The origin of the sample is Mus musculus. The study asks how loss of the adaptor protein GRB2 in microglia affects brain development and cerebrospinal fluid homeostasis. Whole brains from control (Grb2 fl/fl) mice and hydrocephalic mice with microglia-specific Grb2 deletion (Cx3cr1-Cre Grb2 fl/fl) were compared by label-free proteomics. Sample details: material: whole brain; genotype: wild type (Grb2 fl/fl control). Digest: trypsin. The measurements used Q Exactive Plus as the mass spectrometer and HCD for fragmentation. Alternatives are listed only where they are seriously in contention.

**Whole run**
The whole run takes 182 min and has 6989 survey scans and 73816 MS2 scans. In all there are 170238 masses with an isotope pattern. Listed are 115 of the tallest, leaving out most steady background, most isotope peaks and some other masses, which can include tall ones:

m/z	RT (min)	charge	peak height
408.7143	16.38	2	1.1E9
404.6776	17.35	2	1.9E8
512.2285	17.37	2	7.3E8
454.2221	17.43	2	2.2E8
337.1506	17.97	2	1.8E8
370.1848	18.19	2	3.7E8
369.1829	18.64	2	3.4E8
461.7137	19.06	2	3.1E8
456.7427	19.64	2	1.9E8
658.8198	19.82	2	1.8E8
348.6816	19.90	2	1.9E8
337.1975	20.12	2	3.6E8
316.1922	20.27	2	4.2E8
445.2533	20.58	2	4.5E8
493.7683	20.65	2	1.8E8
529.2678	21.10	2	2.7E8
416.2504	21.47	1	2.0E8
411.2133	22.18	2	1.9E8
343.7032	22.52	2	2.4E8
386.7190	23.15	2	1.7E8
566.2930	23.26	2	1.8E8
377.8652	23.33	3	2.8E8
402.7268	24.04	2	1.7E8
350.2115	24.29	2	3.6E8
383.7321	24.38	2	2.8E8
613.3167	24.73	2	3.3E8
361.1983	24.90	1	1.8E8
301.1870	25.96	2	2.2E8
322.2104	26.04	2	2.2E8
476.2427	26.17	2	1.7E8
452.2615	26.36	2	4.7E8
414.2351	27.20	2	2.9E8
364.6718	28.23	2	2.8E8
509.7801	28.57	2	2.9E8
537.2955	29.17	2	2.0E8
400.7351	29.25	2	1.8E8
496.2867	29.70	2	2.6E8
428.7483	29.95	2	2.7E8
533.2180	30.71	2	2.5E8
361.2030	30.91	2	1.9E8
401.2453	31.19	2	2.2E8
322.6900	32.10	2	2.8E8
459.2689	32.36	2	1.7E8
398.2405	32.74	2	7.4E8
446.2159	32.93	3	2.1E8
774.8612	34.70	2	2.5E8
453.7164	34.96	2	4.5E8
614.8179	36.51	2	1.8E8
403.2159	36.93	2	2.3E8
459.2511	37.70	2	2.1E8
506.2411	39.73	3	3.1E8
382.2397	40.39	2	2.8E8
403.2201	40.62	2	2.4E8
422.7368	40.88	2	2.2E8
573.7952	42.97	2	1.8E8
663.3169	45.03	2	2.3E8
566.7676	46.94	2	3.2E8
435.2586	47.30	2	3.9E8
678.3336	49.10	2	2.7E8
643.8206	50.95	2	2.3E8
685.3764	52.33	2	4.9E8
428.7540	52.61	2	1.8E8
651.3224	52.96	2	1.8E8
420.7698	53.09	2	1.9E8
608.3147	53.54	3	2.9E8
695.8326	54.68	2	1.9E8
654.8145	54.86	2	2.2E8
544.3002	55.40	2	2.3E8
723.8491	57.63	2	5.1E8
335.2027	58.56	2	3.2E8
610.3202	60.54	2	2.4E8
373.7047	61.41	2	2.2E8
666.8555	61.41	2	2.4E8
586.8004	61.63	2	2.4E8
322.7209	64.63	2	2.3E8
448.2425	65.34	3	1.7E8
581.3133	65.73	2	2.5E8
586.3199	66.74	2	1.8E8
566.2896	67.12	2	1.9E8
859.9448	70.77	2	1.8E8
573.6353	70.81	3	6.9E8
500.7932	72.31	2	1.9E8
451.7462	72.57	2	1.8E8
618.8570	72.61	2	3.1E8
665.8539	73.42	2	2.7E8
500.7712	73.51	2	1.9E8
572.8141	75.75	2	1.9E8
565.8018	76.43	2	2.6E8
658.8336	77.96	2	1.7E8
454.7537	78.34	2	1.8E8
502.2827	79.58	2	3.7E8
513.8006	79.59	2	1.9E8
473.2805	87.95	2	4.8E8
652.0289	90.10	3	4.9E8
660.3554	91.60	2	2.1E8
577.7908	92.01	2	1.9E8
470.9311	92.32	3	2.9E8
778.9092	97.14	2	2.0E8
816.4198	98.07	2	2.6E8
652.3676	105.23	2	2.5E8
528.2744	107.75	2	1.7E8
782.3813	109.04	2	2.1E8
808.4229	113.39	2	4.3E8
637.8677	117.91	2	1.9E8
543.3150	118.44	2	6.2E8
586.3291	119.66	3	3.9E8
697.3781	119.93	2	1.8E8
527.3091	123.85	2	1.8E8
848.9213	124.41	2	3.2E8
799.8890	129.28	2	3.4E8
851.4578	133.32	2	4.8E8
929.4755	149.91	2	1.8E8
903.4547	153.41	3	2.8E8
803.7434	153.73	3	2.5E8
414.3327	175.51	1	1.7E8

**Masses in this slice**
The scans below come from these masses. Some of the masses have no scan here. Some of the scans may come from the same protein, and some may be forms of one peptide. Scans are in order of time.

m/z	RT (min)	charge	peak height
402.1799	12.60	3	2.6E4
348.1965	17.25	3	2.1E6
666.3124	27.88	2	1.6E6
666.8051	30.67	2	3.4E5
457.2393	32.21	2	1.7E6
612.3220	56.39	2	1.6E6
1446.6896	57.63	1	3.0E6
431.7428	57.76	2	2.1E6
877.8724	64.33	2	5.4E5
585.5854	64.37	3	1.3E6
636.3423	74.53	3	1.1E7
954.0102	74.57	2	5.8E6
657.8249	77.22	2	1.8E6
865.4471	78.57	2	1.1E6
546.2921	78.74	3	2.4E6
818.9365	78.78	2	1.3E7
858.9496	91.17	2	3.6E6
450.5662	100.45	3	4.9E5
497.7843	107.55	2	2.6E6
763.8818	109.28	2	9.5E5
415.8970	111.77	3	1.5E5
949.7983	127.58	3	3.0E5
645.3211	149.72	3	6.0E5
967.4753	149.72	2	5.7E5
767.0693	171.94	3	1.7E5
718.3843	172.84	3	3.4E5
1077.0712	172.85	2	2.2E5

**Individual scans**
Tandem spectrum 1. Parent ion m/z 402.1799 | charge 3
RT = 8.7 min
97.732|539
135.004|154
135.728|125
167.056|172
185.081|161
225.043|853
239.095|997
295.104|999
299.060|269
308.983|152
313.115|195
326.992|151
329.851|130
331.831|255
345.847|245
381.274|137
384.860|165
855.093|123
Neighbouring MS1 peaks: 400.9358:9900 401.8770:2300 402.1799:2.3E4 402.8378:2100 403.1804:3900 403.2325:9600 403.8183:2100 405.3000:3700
Ion assignments: no ion series assigned
Possible peptides: none found

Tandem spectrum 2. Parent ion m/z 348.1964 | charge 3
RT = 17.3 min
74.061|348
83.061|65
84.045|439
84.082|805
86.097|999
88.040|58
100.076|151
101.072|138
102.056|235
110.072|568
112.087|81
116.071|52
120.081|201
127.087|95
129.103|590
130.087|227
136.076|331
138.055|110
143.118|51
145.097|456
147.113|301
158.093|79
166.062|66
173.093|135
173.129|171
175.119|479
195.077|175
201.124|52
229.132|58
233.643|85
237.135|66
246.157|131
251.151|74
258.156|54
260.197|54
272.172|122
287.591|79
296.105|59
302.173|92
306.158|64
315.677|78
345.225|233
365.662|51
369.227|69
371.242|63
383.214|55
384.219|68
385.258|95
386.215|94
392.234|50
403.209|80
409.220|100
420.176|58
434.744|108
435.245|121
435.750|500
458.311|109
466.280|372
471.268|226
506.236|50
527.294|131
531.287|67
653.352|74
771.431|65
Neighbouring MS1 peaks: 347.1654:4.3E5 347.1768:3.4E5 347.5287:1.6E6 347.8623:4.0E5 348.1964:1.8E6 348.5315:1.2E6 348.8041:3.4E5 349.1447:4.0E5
Ion assignments:
74.061 → a1
84.045 → imm(Q-NH3)
86.097 → imm(L/I)
101.072 → imm(Q)
112.087 → imm(R-NH3)
145.097 → a2
158.093 → y1-NH3
173.093 → b2
175.119 → y1
272.172 → y2
386.215 → b7^2
392.234 → y6^2
435.750 → y7^2
471.268 → y8^2
653.352 → y5-NH3
Possible peptides:
1. TASLNQRPR (prob. 0.99)
From: Abl interactor 1 (Abi1, Q8CBW3)

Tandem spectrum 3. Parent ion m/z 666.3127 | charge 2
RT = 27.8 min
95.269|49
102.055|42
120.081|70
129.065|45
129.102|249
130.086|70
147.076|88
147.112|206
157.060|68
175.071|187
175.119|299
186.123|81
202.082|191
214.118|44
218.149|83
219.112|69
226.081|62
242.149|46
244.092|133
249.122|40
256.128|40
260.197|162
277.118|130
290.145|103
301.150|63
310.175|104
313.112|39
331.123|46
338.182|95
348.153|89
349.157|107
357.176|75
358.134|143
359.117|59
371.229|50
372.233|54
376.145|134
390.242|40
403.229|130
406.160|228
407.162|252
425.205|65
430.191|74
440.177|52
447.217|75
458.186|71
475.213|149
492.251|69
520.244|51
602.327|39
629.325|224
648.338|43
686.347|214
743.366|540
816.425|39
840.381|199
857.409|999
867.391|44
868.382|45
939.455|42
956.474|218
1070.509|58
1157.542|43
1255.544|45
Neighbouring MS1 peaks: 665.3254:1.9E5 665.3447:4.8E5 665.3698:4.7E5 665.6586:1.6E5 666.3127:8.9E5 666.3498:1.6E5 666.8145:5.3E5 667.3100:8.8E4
Ion assignments:
102.055 → imm(E)
147.076 → a2
157.060 → b2-H2O
175.071 → b2
175.119 → y1
186.123 → internal-NV-CO
202.082 → internal-SN
214.118 → internal-NV
244.092 → b3-H2O
290.145 → y2
301.150 → internal-SNV
348.153 → a4
358.134 → b4-H2O
359.117 → b4-NH3
376.145 → b4
403.229 → y3
447.217 → a5
458.186 → b5-NH3
475.213 → b5
629.325 → y5
686.347 → y6
743.366 → y7
840.381 → y8-NH3
857.409 → y8
939.455 → y9-NH3
956.474 → y9
1157.542 → y11
Possible peptides:
1. SSSNVNGGPELDR (prob. 0.99)
From: Serine/threonine-protein kinase DCLK2 (Dclk2, Q6PGN3)

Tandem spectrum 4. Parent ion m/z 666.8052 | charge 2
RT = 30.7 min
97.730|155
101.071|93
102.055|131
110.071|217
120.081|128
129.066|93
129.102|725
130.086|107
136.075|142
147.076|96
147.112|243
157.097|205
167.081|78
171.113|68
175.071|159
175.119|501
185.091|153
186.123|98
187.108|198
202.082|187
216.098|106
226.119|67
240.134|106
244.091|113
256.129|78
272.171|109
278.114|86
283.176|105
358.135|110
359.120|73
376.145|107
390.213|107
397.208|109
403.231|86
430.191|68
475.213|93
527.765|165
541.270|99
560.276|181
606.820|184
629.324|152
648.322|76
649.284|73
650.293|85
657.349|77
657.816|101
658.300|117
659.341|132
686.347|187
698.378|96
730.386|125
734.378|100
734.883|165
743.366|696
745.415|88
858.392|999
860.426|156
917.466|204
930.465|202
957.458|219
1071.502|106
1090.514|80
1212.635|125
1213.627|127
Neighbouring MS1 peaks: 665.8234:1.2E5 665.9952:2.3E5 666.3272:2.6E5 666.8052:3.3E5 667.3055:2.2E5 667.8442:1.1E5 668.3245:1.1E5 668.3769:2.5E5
Compared with scan 3, the neutral mass is about 0.99 Da heavier. Shared peaks include that scan's b2, b4, b5, y1, y3, y5, y6 and y7. Moved by the same mass: that scan's y8 to 858.392, y9 to 957.458.
Ion assignments:
102.055 → imm(E)
147.076 → a2
175.071 → b2
175.119 → y1
244.091 → b3-H2O
358.135 → b4-H2O
359.120 → b4-NH3
376.145 → b4
397.208 → internal-GPEL
403.231 → y3
475.213 → b5
629.324 → y5
686.347 → y6
743.366 → y7
858.392 → y8
957.458 → y9
1071.502 → y10
Possible peptides:
1. SSSNVN(+0.98)GGPELDR (prob. 0.99)
From: Serine/threonine-protein kinase DCLK2 (Dclk2, Q6PGN3)

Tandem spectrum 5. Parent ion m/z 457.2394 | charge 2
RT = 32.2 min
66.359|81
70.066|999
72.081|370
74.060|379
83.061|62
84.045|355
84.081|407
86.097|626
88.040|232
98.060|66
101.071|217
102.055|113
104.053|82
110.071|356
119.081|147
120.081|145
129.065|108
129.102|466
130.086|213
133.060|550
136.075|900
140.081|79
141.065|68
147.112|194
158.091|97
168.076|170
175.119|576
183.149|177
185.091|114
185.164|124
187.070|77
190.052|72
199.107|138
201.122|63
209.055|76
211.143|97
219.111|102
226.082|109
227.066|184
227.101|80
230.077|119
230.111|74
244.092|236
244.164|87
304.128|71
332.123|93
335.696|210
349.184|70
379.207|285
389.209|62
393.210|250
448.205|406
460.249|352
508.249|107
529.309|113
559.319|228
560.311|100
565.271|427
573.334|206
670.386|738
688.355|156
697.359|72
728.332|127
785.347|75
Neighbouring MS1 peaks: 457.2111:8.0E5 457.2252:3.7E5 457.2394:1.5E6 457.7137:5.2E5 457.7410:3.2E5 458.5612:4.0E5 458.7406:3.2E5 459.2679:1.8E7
Ion assignments:
70.066 → imm(P)
72.081 → imm(V)
84.045 → imm(Q-NH3)
86.097 → imm(L/I)
88.040 → a1
101.071 → imm(Q)
158.091 → y1-NH3
175.119 → y1
226.082 → b2-H2O
227.066 → b2-NH3
244.092 → b2
335.696 → y6^2
389.209 → y3
460.249 → y4
573.334 → y5
670.386 → y6
Possible peptides:
1. DQPLAVDR (prob. 0.99)
From: Nitric oxide synthase 1 (Nos1, Q9Z0J4)
Looks chimeric with: QGYGEGFR (2+, m/z 457.21): y3 379.207, y4 508.249, y5 565.271, y6 728.332

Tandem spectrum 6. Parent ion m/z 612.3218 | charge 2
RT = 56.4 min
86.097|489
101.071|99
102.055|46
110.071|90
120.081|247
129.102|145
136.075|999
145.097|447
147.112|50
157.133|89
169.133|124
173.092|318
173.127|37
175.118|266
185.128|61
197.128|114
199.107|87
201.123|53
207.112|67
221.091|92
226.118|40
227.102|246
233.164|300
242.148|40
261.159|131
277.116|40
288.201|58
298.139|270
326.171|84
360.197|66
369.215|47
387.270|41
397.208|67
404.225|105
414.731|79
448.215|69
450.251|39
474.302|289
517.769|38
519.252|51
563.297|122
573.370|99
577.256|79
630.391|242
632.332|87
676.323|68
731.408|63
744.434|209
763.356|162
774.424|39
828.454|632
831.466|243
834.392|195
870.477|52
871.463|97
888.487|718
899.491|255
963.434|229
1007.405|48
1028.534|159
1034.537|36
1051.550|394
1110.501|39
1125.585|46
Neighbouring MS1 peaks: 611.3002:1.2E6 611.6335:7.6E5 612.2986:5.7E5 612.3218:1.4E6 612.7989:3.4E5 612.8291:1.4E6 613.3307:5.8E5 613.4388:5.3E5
Ion assignments:
86.097 → imm(L/I)
136.075 → imm(Y)
145.097 → a2
173.092 → b2
175.118 → y1
221.091 → internal-YG
288.201 → y2
387.270 → y3
474.302 → y4
517.769 → y10-NH3^2
573.370 → y5
630.391 → y6
744.434 → y7
831.466 → y8
870.477 → y9-H2O
871.463 → y9-NH3
888.487 → y9
1051.550 → y10
Possible peptides:
1. TAYGSNGVSVLR (prob. 0.99)
From: Neuroplastin (Nptn, P97300)

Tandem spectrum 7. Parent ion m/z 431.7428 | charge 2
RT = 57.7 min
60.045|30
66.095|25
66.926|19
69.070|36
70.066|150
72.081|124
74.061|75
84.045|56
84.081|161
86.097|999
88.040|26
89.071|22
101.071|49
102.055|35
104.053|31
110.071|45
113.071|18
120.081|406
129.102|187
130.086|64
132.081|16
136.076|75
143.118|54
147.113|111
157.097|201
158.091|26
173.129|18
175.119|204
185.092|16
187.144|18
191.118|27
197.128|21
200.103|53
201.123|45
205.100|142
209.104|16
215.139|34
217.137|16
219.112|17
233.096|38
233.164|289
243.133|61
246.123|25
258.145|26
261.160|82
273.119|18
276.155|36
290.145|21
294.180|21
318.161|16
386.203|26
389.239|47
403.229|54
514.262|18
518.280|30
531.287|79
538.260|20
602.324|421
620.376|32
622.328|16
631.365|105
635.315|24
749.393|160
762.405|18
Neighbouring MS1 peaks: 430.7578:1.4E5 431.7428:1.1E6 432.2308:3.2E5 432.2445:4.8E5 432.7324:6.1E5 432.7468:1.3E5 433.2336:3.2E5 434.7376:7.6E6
Ion assignments:
84.045 → imm(Q-NH3)
86.097 → imm(L/I)
88.040 → imm(D)
101.071 → imm(Q)
120.081 → imm(F)
158.091 → y1-NH3
175.119 → y1
191.118 → internal-FA-CO
200.103 → internal-AQ
219.112 → internal-FA
233.164 → a2
261.160 → b2
273.119 → y2-NH3
290.145 → y2
386.203 → y3-NH3
403.229 → y3
514.262 → y4-NH3
531.287 → y4
602.324 → y5
749.393 → y6
Possible peptides:
1. IFAQLDR (prob. 0.99)
From: Lambda-crystallin homolog (Cryl1, Q99KP3)
Looks chimeric with: TMLELEK (2+, m/z 432.23): y1 147.113, b2 233.096, y2 276.155, y3 389.239, y4 518.280, y5 631.365, y6 762.405

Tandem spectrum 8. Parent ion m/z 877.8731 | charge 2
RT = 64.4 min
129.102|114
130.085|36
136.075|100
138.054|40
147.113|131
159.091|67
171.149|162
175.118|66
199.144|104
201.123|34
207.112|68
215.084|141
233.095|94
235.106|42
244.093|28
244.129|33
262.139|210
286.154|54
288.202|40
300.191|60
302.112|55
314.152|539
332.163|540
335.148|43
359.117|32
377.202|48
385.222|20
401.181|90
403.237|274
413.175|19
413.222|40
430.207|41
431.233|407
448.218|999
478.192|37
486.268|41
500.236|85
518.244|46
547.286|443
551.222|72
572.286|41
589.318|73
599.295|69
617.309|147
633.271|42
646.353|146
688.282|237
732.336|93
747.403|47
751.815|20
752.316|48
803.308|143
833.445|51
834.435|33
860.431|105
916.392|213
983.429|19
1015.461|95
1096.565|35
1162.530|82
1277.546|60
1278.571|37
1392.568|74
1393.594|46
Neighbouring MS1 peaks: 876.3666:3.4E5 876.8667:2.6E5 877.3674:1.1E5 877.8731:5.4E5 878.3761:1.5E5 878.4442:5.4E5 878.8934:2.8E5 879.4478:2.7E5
Ion assignments:
136.075 → imm(Y)
175.118 → y1
207.112 → a2
235.106 → b2
335.148 → y2
478.192 → b4
551.222 → y4
688.282 → y5
751.815 → y12-H2O^2
752.316 → y12-NH3^2
803.308 → y6
916.392 → y7
1015.461 → y8
1162.530 → y9
1277.546 → y10
1392.568 → y11
Possible peptides:
1. YAQDDFVLDHSEC(+57.02)R (prob. 0.99)
From: Serine/threonine-protein kinase DCLK2 (Dclk2, Q6PGN3)

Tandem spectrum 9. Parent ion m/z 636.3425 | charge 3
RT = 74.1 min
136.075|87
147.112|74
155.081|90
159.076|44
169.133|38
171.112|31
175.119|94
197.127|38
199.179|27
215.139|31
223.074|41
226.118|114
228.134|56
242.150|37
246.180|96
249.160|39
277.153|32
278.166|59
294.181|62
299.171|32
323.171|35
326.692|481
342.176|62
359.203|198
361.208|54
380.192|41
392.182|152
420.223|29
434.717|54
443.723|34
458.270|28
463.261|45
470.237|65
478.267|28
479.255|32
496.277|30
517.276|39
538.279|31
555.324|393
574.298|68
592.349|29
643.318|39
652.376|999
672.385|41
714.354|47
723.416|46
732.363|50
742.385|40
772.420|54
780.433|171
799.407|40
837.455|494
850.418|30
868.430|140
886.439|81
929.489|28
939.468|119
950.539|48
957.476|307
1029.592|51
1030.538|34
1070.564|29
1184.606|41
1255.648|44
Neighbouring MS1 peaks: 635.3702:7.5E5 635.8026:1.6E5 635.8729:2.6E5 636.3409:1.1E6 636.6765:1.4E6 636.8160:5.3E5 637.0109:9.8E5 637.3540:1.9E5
Ion assignments:
155.081 → b2
159.076 → internal-SA
169.133 → internal-PV-CO
171.112 → internal-LG
175.119 → y1
197.127 → internal-PV
226.118 → b3
228.134 → internal-LGG
242.150 → internal-ALG
278.166 → y5^2
294.181 → internal-PPV
299.171 → internal-ALGG
323.171 → b4
326.692 → y6^2
342.176 → y3-NH3
359.203 → y3
380.192 → b5
420.223 → internal-PAPGP
458.270 → y4
478.267 → internal-PPVPS
517.276 → internal-PAPGPP
555.324 → y5
574.298 → b7
652.376 → y6
723.416 → y7
742.385 → b9
780.433 → y8
799.407 → b10
837.455 → y9
868.430 → b11-H2O
886.439 → b11
939.468 → b12-H2O
950.539 → y10
957.476 → b12
1070.564 → b13
1184.606 → b15
1255.648 → b16
Possible peptides:
1. GPAPGPPPAGSALGGAPPVPSR (prob. 0.90)

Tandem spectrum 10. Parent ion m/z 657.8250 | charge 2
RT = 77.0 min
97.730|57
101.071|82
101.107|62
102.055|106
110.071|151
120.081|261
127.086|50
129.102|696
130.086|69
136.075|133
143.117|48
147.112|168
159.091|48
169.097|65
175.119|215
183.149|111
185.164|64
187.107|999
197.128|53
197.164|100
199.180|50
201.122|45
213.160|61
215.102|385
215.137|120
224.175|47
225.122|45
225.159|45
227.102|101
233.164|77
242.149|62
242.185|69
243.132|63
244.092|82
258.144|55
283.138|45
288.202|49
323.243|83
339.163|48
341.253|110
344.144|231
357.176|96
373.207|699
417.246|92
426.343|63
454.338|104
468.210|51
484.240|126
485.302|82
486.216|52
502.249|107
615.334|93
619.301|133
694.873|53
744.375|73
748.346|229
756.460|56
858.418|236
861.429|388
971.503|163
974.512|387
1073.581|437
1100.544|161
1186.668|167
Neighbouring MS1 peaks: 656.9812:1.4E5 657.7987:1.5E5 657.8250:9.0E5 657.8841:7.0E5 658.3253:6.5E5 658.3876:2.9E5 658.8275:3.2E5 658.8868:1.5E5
Ion assignments:
101.107 → imm(K)
102.055 → imm(E)
129.102 → y1-H2O
130.086 → y1-NH3
147.112 → y1
187.107 → a2
215.102 → b2
258.144 → y2-H2O
339.163 → internal-ELN-H2O
344.144 → b3
357.176 → internal-ELN
373.207 → y3
484.240 → y4-H2O
486.216 → internal-ELNE
502.249 → y4
615.334 → y5
744.375 → y6
858.418 → y7
971.503 → y8
1100.544 → y9
Possible peptides:
1. DVELNELEPEK (prob. 0.99)
From: Amino acid transporter heavy chain SLC3A2 (Slc3a2, P10852)

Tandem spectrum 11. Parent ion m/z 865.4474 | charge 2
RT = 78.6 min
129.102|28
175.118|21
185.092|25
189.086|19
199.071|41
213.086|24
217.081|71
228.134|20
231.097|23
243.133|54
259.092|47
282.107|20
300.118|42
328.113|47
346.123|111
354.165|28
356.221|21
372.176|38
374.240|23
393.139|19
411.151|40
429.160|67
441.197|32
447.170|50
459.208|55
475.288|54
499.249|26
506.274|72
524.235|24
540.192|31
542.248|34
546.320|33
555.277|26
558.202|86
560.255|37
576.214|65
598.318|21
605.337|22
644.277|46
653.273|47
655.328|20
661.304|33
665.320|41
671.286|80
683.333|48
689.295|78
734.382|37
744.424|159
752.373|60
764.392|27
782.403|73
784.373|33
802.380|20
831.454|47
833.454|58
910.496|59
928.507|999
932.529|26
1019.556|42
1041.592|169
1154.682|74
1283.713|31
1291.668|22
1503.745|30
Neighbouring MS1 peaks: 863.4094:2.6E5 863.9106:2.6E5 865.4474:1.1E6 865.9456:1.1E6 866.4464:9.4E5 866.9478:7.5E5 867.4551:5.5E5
Ion assignments:
129.102 → y1-H2O
185.092 → internal-PS
189.086 → internal-TS
199.071 → internal-SE-H2O
213.086 → b2-H2O
217.081 → internal-SE
231.097 → b2
243.133 → internal-EL
259.092 → internal-EE
300.118 → b3-H2O
328.113 → internal-SEE-H2O
346.123 → internal-SEE
354.165 → internal-EEL-H2O
372.176 → internal-EEL
374.240 → y3
429.160 → b4-H2O
447.170 → b4
459.208 → internal-SEEL
475.288 → y4
499.249 → internal-PTATQ
546.320 → y5
555.277 → internal-PSPTAT
558.202 → b5-H2O
576.214 → b5
598.318 → internal-PTATQV
661.304 → a6
671.286 → b6-H2O
689.295 → b6
744.424 → y7
784.373 → b7-H2O
802.380 → b7
831.454 → y8
910.496 → y9-H2O
928.507 → y9
1041.592 → y10
1154.682 → y11
1283.713 → y12
Possible peptides:
1. ETSEELLPSPTATQVK (prob. 0.99)
From: NADH dehydrogenase [ubiquinone] 1 alpha subcomplex assembly factor 2 (Ndufaf2, Q59J78)
Looks chimeric with: INPDGSQSVVEVPYAR (2+, m/z 865.94): y1 175.118, b2 228.134, y4 506.274, y5 605.337, y6 734.382, y7 833.454, y9 1019.556, y12 1291.668, y14 1503.745

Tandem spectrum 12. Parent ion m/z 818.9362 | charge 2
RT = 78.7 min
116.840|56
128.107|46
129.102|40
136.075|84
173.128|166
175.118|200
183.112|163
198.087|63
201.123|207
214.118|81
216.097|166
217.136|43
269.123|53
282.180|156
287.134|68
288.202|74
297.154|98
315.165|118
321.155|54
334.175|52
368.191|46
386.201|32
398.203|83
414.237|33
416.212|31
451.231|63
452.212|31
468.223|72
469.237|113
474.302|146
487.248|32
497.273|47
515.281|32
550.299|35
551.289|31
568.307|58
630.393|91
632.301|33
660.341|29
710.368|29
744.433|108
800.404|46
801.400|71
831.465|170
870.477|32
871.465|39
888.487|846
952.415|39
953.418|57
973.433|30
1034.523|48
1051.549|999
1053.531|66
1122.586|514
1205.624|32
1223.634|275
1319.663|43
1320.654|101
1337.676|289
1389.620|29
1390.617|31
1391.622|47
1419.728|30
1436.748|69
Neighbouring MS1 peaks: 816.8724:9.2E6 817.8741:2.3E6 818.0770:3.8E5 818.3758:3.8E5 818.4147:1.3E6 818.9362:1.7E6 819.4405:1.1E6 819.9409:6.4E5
Against scan 6, the neutral mass is about 413.23 Da heavier. Recurring here: scan 6's y1, y2, y4, y6, y7, y8, y9 and y10.
Ion assignments:
136.075 → imm(Y)
173.128 → a2
175.118 → y1
183.112 → b2-H2O
198.087 → internal-NT-H2O
201.123 → b2
214.118 → internal-VN
216.097 → internal-NT
269.123 → internal-NTA-H2O
282.180 → b3-H2O
287.134 → internal-NTA
288.202 → y2
297.154 → internal-TVN-H2O
315.165 → internal-TVN
386.201 → internal-VNTA
414.237 → b4
416.212 → internal-TVNT
474.302 → y4
497.273 → b5-H2O
515.281 → b5
568.307 → b6-H2O
630.393 → y6
660.341 → y13-H2O^2
710.368 → y14-NH3^2
744.433 → y7
831.465 → y8
870.477 → y9-H2O
871.465 → y9-NH3
888.487 → y9
1034.523 → y10-NH3
1051.549 → y10
1122.586 → y11
1205.624 → y12-H2O
1223.634 → y12
1319.663 → y13-H2O
1320.654 → y13-NH3
1337.676 → y13
1419.728 → y14-NH3
1436.748 → y14
Possible peptides:
1. VTVNTAYGSNGVSVLR (prob. 0.99)
From: Neuroplastin (Nptn, P97300)

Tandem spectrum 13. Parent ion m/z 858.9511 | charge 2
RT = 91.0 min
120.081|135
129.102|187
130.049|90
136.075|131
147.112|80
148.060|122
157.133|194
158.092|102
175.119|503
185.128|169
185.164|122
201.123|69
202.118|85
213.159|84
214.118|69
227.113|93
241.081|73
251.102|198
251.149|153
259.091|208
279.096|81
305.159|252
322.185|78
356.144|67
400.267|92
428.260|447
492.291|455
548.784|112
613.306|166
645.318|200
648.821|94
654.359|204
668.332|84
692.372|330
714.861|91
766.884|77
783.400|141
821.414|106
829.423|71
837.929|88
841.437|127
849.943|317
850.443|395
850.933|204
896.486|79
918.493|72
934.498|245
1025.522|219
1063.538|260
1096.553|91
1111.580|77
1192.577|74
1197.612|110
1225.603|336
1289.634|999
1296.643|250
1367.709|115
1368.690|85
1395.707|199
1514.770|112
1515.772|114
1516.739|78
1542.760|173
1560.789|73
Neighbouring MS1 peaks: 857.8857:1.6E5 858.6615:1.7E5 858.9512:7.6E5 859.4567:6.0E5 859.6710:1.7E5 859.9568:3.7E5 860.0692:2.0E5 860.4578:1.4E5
Ion assignments: no ion series assigned
Possible peptides: no peptide assigned

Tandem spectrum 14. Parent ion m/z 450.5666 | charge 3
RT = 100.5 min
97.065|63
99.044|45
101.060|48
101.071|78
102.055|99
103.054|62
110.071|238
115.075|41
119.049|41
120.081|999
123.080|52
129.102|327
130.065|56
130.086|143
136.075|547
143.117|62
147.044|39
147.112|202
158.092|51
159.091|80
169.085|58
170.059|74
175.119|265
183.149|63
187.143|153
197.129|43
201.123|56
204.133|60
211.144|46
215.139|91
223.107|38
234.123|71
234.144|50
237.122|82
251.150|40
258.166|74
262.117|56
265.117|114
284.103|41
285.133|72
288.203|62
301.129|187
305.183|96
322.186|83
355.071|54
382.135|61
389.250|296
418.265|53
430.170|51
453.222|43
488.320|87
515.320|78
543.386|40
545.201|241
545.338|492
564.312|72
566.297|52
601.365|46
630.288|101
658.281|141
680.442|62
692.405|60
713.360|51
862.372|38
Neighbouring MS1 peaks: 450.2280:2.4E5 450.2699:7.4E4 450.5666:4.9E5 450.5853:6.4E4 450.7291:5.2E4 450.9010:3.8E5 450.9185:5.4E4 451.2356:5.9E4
Ion assignments:
102.055 → imm(E)
110.071 → imm(H)
120.081 → imm(F)
136.075 → imm(Y)
158.092 → y1-NH3
175.119 → y1
187.143 → internal-TL-CO
197.129 → internal-TL-H2O
201.123 → internal-VT
215.139 → internal-TL
288.203 → y2
301.129 → b2
382.135 → internal-HED
389.250 → y3
430.170 → b3
488.320 → y4
545.201 → b4
545.338 → y5
630.288 → a5
658.281 → b5
692.405 → y6
862.372 → b7
Possible peptides:
1. YHEDIFGVTLR (prob. 0.99)
From: Nitric oxide synthase 1 (Nos1, Q9Z0J4)

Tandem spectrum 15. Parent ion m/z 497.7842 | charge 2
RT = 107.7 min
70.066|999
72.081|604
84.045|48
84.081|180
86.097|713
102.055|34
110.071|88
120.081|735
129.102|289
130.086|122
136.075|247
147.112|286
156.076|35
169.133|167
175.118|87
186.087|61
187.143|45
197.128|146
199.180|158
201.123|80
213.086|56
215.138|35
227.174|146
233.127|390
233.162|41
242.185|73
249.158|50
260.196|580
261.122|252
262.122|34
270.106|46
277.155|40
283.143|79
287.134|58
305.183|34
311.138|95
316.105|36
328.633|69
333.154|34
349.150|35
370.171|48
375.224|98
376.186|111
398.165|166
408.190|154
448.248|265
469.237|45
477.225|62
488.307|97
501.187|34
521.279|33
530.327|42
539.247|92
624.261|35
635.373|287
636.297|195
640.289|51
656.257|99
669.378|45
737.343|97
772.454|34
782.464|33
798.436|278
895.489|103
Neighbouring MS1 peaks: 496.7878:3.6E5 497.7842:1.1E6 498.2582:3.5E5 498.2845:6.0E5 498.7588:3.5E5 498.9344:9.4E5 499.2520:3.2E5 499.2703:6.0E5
Ion assignments:
70.066 → imm(P)
72.081 → imm(V)
84.081 → imm(K-NH3)
86.097 → imm(L/I)
120.081 → imm(F)
129.102 → y1-H2O
130.086 → y1-NH3
136.075 → imm(Y)
147.112 → y1
169.133 → a2
197.128 → b2
233.127 → internal-PY-CO
242.185 → y2-H2O
260.196 → y2
261.122 → internal-PY
283.143 → internal-YF-CO
311.138 → internal-YF
375.224 → y3
376.186 → internal-FID
408.190 → internal-PYF
448.248 → y7^2
488.307 → y4
539.247 → internal-YFID
635.373 → y5
636.297 → internal-PYFID
798.436 → y6
895.489 → y7
Possible peptides:
1. VPYFIDLK (prob. 0.99)
From: Lysophosphatidylserine lipase ABHD12 (Abhd12, Q99LR1)
Looks chimeric with: IYANFFPYGDASK (3+, m/z 498.24): b2 277.155, y3 305.183, y5 477.225, y6 640.289, y7 737.343

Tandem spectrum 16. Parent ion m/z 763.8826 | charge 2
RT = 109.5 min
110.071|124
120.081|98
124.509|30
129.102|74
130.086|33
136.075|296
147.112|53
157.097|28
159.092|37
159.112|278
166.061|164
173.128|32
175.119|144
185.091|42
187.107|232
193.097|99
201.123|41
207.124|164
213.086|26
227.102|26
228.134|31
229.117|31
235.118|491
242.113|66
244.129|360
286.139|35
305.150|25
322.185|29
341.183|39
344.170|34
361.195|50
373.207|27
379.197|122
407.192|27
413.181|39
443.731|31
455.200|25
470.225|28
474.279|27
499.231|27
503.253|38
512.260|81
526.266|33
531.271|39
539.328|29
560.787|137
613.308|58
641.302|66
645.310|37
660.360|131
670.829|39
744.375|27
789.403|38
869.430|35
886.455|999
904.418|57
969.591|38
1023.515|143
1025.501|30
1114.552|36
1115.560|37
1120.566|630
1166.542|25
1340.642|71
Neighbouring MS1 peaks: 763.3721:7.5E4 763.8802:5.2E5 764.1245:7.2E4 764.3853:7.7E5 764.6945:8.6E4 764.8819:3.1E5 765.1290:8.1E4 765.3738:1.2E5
Ion assignments:
110.071 → imm(H)
129.102 → internal-VG-CO
136.075 → imm(Y)
157.097 → internal-VG
159.092 → imm(W)
159.112 → a2
175.119 → y1
187.107 → b2
207.124 → internal-PH-CO
227.102 → internal-PE
235.118 → internal-PH
244.129 → b3
344.170 → y2-NH3
361.195 → y2
379.197 → a4
407.192 → b4
413.181 → internal-PEW
443.731 → y6^2
455.200 → internal-GYPH
474.279 → y3
503.253 → y7-H2O^2
512.260 → y7^2
526.266 → internal-PEWI
560.787 → y8^2
613.308 → a6
641.302 → b6
660.360 → y4
670.829 → y10^2
789.403 → y5
869.430 → y6-NH3
886.455 → y6
1023.515 → y7
1120.566 → y8
1340.642 → y10
Possible peptides:
1. SVGYPHPEWIWR (prob. 0.99)
From: Neuroplastin (Nptn, P97300)

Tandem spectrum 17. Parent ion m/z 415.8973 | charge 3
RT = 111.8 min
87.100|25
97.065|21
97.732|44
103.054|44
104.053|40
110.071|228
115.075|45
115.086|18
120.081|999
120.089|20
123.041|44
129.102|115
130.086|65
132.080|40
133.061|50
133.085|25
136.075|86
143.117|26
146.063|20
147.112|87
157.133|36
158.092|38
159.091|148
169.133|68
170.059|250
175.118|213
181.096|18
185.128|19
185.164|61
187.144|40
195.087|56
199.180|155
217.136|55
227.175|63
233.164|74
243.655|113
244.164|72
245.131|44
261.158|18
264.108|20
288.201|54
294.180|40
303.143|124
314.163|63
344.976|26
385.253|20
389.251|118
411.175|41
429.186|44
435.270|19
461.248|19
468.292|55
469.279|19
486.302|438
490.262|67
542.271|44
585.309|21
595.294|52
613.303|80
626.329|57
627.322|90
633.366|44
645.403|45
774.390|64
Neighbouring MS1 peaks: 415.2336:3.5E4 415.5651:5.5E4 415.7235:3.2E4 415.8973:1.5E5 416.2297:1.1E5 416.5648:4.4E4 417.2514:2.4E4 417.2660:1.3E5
Ion assignments:
110.071 → imm(H)
120.081 → imm(F)
157.133 → internal-LA-CO
158.092 → y1-NH3
175.118 → y1
185.128 → internal-LA
195.087 → b2
233.164 → internal-FL-CO
243.655 → y4^2
261.158 → internal-FL
264.108 → b3-H2O
288.201 → y2
389.251 → y3
411.175 → b4-H2O
429.186 → b4
468.292 → y4-H2O
469.279 → y4-NH3
486.302 → y4
542.271 → b5
585.309 → a6
595.294 → b6-H2O
613.303 → b6
633.366 → y5
Possible peptides:
1. GHSFLAFPTLR (prob. 0.99)
From: Agrin (Agrn, A2ASQ1)

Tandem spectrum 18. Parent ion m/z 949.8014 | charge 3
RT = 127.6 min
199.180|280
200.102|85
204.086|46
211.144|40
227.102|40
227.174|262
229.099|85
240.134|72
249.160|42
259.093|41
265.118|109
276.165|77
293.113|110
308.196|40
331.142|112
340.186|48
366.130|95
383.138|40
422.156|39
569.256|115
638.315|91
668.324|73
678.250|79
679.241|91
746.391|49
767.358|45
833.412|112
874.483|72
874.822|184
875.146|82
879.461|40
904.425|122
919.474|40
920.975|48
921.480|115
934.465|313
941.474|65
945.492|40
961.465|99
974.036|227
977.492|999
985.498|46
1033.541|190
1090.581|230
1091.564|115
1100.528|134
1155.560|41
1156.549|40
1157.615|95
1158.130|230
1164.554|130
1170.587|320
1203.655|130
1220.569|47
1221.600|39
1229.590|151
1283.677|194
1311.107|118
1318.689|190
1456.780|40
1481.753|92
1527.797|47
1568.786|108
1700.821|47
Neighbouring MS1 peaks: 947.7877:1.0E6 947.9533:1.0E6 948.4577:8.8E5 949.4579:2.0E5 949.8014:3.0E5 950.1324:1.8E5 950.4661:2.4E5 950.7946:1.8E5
Ion assignments:
199.180 → a2
227.174 → b2
276.165 → y2
422.156 → internal-YEE
746.391 → y6
833.412 → y7
920.975 → y16^2
921.480 → y16^2 isotope
934.465 → y8
985.498 → y17^2
1033.541 → y9
1155.560 → y20-H2O^2
1156.549 → b20-NH3^2
1164.554 → y20^2
1170.587 → y10
1220.569 → y21-NH3^2
1221.600 → b21^2
1283.677 → y11
Possible peptides:
1. ILYEENDESEVEIIHVTSPMLETR via the M+1 peak (prob. 0.95)
From: Dipeptidyl peptidase 8 (Dpp8, Q80YA7)

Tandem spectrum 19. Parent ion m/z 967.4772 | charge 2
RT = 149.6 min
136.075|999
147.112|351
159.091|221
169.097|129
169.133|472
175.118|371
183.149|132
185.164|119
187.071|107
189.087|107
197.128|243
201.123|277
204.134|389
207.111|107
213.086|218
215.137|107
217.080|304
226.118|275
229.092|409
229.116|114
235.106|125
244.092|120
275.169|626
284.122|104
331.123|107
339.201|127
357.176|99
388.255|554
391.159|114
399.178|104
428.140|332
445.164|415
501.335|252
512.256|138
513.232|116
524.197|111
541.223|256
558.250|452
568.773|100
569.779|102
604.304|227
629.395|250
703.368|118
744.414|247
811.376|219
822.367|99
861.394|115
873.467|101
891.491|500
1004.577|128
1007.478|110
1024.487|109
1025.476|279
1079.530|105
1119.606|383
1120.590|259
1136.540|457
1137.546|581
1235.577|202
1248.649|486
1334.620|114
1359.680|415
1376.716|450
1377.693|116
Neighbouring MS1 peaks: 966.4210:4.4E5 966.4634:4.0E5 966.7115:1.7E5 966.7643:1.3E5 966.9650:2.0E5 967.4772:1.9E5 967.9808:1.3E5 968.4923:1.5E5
Ion assignments:
147.112 → y1
189.087 → a2
201.123 → internal-DL-CO
204.134 → y2
217.080 → b2
229.092 → internal-NN
229.116 → internal-DL
244.092 → internal-EN
275.169 → y3
331.123 → b3
357.176 → internal-DQI
388.255 → y4
391.159 → internal-FDQ
428.140 → b4-NH3
445.164 → b4
501.335 → y5
541.223 → b5-NH3
558.250 → b5
629.395 → y6
744.414 → y7
873.467 → y8-H2O
891.491 → y8
1004.577 → y9
1119.606 → y10
1248.649 → y11
1359.680 → y12-NH3
1376.716 → y12
Possible peptides:
1. SENNLQEDLFDQILAGK (prob. 0.99)
From: Serine/threonine-protein kinase DCLK2 (Dclk2, Q6PGN3)

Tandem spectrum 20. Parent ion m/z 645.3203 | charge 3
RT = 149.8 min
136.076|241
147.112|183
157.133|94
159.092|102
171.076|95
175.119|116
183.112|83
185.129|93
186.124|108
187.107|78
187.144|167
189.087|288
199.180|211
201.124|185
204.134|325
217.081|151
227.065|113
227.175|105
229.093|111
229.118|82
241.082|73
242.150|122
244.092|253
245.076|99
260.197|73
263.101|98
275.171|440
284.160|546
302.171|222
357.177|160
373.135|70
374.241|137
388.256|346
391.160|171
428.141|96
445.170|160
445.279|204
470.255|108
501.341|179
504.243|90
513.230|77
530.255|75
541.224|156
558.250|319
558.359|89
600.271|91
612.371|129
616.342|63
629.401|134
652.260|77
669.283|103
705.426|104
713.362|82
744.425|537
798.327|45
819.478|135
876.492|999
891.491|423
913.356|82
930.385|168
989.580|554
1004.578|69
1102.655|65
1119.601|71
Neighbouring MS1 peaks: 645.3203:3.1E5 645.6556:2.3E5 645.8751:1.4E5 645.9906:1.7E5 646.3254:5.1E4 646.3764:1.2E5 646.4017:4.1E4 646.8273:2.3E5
The same neutral mass as scan 19, at another charge and at about the same time. The peaks in common include scan 19's y3, y4, y5, y6, y7, y8, y9 and y10.
Ion assignments:
147.112 → y1
186.124 → y2-H2O
187.107 → y2-NH3
189.087 → a2
204.134 → y2
217.081 → b2
242.150 → internal-LAG
275.171 → y3
357.177 → internal-DQI
373.135 → internal-QED
388.256 → y4
391.160 → internal-FDQ
428.141 → b4-NH3
445.170 → b4
501.341 → y5
504.243 → internal-LFDQ
530.255 → a5
541.224 → b5-NH3
558.250 → b5
612.371 → y6-NH3
629.401 → y6
669.283 → b6-NH3
744.425 → y7
798.327 → b7-NH3
891.491 → y8
913.356 → b8-NH3
930.385 → b8
1004.578 → y9
1119.601 → y10
Possible peptides:
1. SENNLQEDLFDQILAGK (prob. 0.99)
From: Serine/threonine-protein kinase DCLK2 (Dclk2, Q6PGN3)

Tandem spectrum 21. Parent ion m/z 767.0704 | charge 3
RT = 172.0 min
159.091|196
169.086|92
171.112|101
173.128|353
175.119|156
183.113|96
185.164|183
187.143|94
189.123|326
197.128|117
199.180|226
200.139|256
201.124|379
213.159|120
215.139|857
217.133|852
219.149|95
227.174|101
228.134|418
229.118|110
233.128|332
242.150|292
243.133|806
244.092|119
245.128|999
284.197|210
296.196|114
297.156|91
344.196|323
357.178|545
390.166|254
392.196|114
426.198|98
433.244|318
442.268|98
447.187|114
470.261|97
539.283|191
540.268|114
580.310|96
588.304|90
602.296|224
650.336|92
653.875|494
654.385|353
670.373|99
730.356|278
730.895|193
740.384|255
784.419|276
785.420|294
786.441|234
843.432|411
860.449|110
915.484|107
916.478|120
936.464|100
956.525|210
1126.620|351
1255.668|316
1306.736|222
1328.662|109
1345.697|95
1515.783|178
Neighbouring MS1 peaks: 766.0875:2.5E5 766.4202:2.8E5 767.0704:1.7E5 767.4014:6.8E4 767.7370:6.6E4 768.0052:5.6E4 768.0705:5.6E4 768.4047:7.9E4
Ion assignments: no ion series assigned
Possible peptides: unknown

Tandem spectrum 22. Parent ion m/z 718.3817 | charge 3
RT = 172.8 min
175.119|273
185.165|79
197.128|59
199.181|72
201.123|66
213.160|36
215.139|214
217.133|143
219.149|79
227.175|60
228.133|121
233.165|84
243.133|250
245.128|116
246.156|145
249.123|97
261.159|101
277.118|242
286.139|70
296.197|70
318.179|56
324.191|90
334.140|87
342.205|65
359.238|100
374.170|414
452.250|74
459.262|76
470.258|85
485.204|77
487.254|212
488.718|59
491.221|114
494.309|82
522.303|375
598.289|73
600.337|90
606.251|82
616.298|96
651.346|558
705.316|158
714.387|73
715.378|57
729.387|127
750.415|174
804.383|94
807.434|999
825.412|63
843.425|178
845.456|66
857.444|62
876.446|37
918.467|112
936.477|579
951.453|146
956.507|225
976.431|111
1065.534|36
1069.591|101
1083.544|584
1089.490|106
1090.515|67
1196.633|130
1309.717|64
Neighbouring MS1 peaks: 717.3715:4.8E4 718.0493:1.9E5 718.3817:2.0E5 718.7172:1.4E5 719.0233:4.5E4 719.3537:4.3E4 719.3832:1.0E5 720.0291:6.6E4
Ion assignments:
175.119 → y1
185.165 → internal-LV-CO
199.181 → internal-IL-CO
213.160 → internal-LV
215.139 → a2
217.133 → internal-PF-CO
227.175 → internal-IL
228.133 → internal-VQ
233.165 → internal-LF-CO
243.133 → b2
245.128 → internal-PF
246.156 → y2
249.123 → internal-FE-CO
261.159 → internal-LF
277.118 → internal-FE
286.139 → internal-EGV
324.191 → b3-H2O
334.140 → internal-FEG
342.205 → b3
359.238 → y3
374.170 → internal-PFE
452.250 → b4-H2O
470.258 → b4
487.254 → internal-PFEI
522.303 → y4
600.337 → internal-PFEIL
651.346 → y5
714.387 → b6
750.415 → y6
807.434 → y7
825.412 → b7-H2O
843.425 → b7
918.467 → y8-H2O
936.477 → y8
956.507 → b8
1065.534 → y9-H2O
1069.591 → b9
1083.544 → y9
1196.633 → y10
1309.717 → y11
Possible peptides:
1. ELVQPFEILFEGVEYIAR via the M+1 peak (prob. 0.99)
From: Dipeptidyl peptidase 8 (Dpp8, Q80YA7)

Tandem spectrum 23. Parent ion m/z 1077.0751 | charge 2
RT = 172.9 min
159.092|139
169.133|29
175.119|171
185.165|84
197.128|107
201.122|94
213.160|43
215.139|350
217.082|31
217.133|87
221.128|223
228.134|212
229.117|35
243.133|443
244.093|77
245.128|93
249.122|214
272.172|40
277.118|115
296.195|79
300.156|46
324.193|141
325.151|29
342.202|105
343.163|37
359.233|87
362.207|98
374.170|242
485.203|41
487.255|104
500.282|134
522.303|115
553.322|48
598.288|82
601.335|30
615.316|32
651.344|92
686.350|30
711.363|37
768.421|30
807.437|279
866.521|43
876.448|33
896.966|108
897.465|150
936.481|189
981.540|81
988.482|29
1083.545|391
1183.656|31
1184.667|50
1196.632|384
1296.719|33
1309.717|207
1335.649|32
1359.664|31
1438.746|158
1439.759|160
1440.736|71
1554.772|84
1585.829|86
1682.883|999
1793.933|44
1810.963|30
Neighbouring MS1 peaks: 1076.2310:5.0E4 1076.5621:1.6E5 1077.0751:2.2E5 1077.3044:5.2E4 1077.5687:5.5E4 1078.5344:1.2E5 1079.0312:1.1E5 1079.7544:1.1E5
Ion assignments:
175.119 → y1
185.165 → internal-LV-CO
201.122 → internal-VE-CO
213.160 → internal-LV
215.139 → a2
217.133 → internal-PF-CO
228.134 → internal-VQ
229.117 → internal-VE
243.133 → b2
245.128 → internal-PF
249.122 → internal-FE-CO
277.118 → internal-FE
324.193 → b3-H2O
342.202 → b3
374.170 → internal-PFE
487.255 → internal-PFEI
522.303 → y4
651.344 → y5
711.363 → y12-NH3^2
807.437 → y7
896.966 → y15-H2O^2
897.465 → y15-NH3^2
936.481 → y8
1083.545 → y9
1196.632 → y10
1309.717 → y11
1438.746 → y12
1439.759 → y12 isotope
1585.829 → y13
1682.883 → y14
Possible peptides:
1. ELVQPFEILFEGVEYIAR via the M+1 peak (prob. 0.99)
From: Dipeptidyl peptidase 8 (Dpp8, Q80YA7)

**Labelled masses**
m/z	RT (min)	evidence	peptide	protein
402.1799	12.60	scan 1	unknown	-
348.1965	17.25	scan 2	TASLNQRPR	Abi1
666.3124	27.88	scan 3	SSSNVNGGPELDR	Dclk2
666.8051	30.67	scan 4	SSSNVN(+0.98)GGPELDR	Dclk2
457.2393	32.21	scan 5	DQPLAVDR	Nos1
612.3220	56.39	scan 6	TAYGSNGVSVLR	Nptn
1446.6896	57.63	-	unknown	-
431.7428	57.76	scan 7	IFAQLDR	Cryl1
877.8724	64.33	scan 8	YAQDDFVLDHSEC(+57.02)R	Dclk2
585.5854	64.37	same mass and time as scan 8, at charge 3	YAQDDFVLDHSEC(+57.02)R	Dclk2
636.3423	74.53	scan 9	GPAPGPPPAGSALGGAPPVPSR	-
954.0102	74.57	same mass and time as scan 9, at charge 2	GPAPGPPPAGSALGGAPPVPSR	-
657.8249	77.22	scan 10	DVELNELEPEK	Slc3a2
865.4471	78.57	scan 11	ETSEELLPSPTATQVK	Ndufaf2
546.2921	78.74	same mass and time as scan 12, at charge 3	VTVNTAYGSNGVSVLR	Nptn
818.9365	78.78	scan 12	VTVNTAYGSNGVSVLR	Nptn
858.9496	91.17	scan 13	unknown	-
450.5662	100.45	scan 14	YHEDIFGVTLR	Nos1
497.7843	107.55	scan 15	VPYFIDLK	Abhd12
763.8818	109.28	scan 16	SVGYPHPEWIWR	Nptn
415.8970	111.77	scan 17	GHSFLAFPTLR	Agrn
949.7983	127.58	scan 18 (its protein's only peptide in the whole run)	ILYEENDESEVEIIHVTSPMLETR via the M+1 peak	Dpp8 (rests on one peptide)
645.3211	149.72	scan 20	SENNLQEDLFDQILAGK	Dclk2
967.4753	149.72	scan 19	SENNLQEDLFDQILAGK	Dclk2
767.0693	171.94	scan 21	unknown	-
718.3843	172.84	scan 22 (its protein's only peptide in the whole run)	ELVQPFEILFEGVEYIAR via the M+1 peak	Dpp8 (rests on one peptide)
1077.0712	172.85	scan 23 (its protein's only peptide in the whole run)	ELVQPFEILFEGVEYIAR via the M+1 peak	Dpp8 (rests on one peptide)

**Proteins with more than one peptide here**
- Scans 3, 4, 8, 19 and 20: 3 peptides of Serine/threonine-protein kinase DCLK2 (Dclk2, Q6PGN3). These scans cover residues 275-288, 359-371 and 592-608 of its 756 residues.
- Scans 5 and 14: 2 peptides of Nitric oxide synthase 1 (Nos1, Q9Z0J4). These scans cover residues 144-151 and 1390-1400 of its 1429 residues.
- Scans 6, 12 and 16: 3 peptides of Neuroplastin (Nptn, P97300). These scans cover residues 87-102 and 260-271 of its 397 residues.
- Scans 18, 22 and 23: 2 peptides of Dipeptidyl peptidase 8 (Dpp8, Q80YA7). These scans cover residues 295-318 and 357-374 of its 892 residues.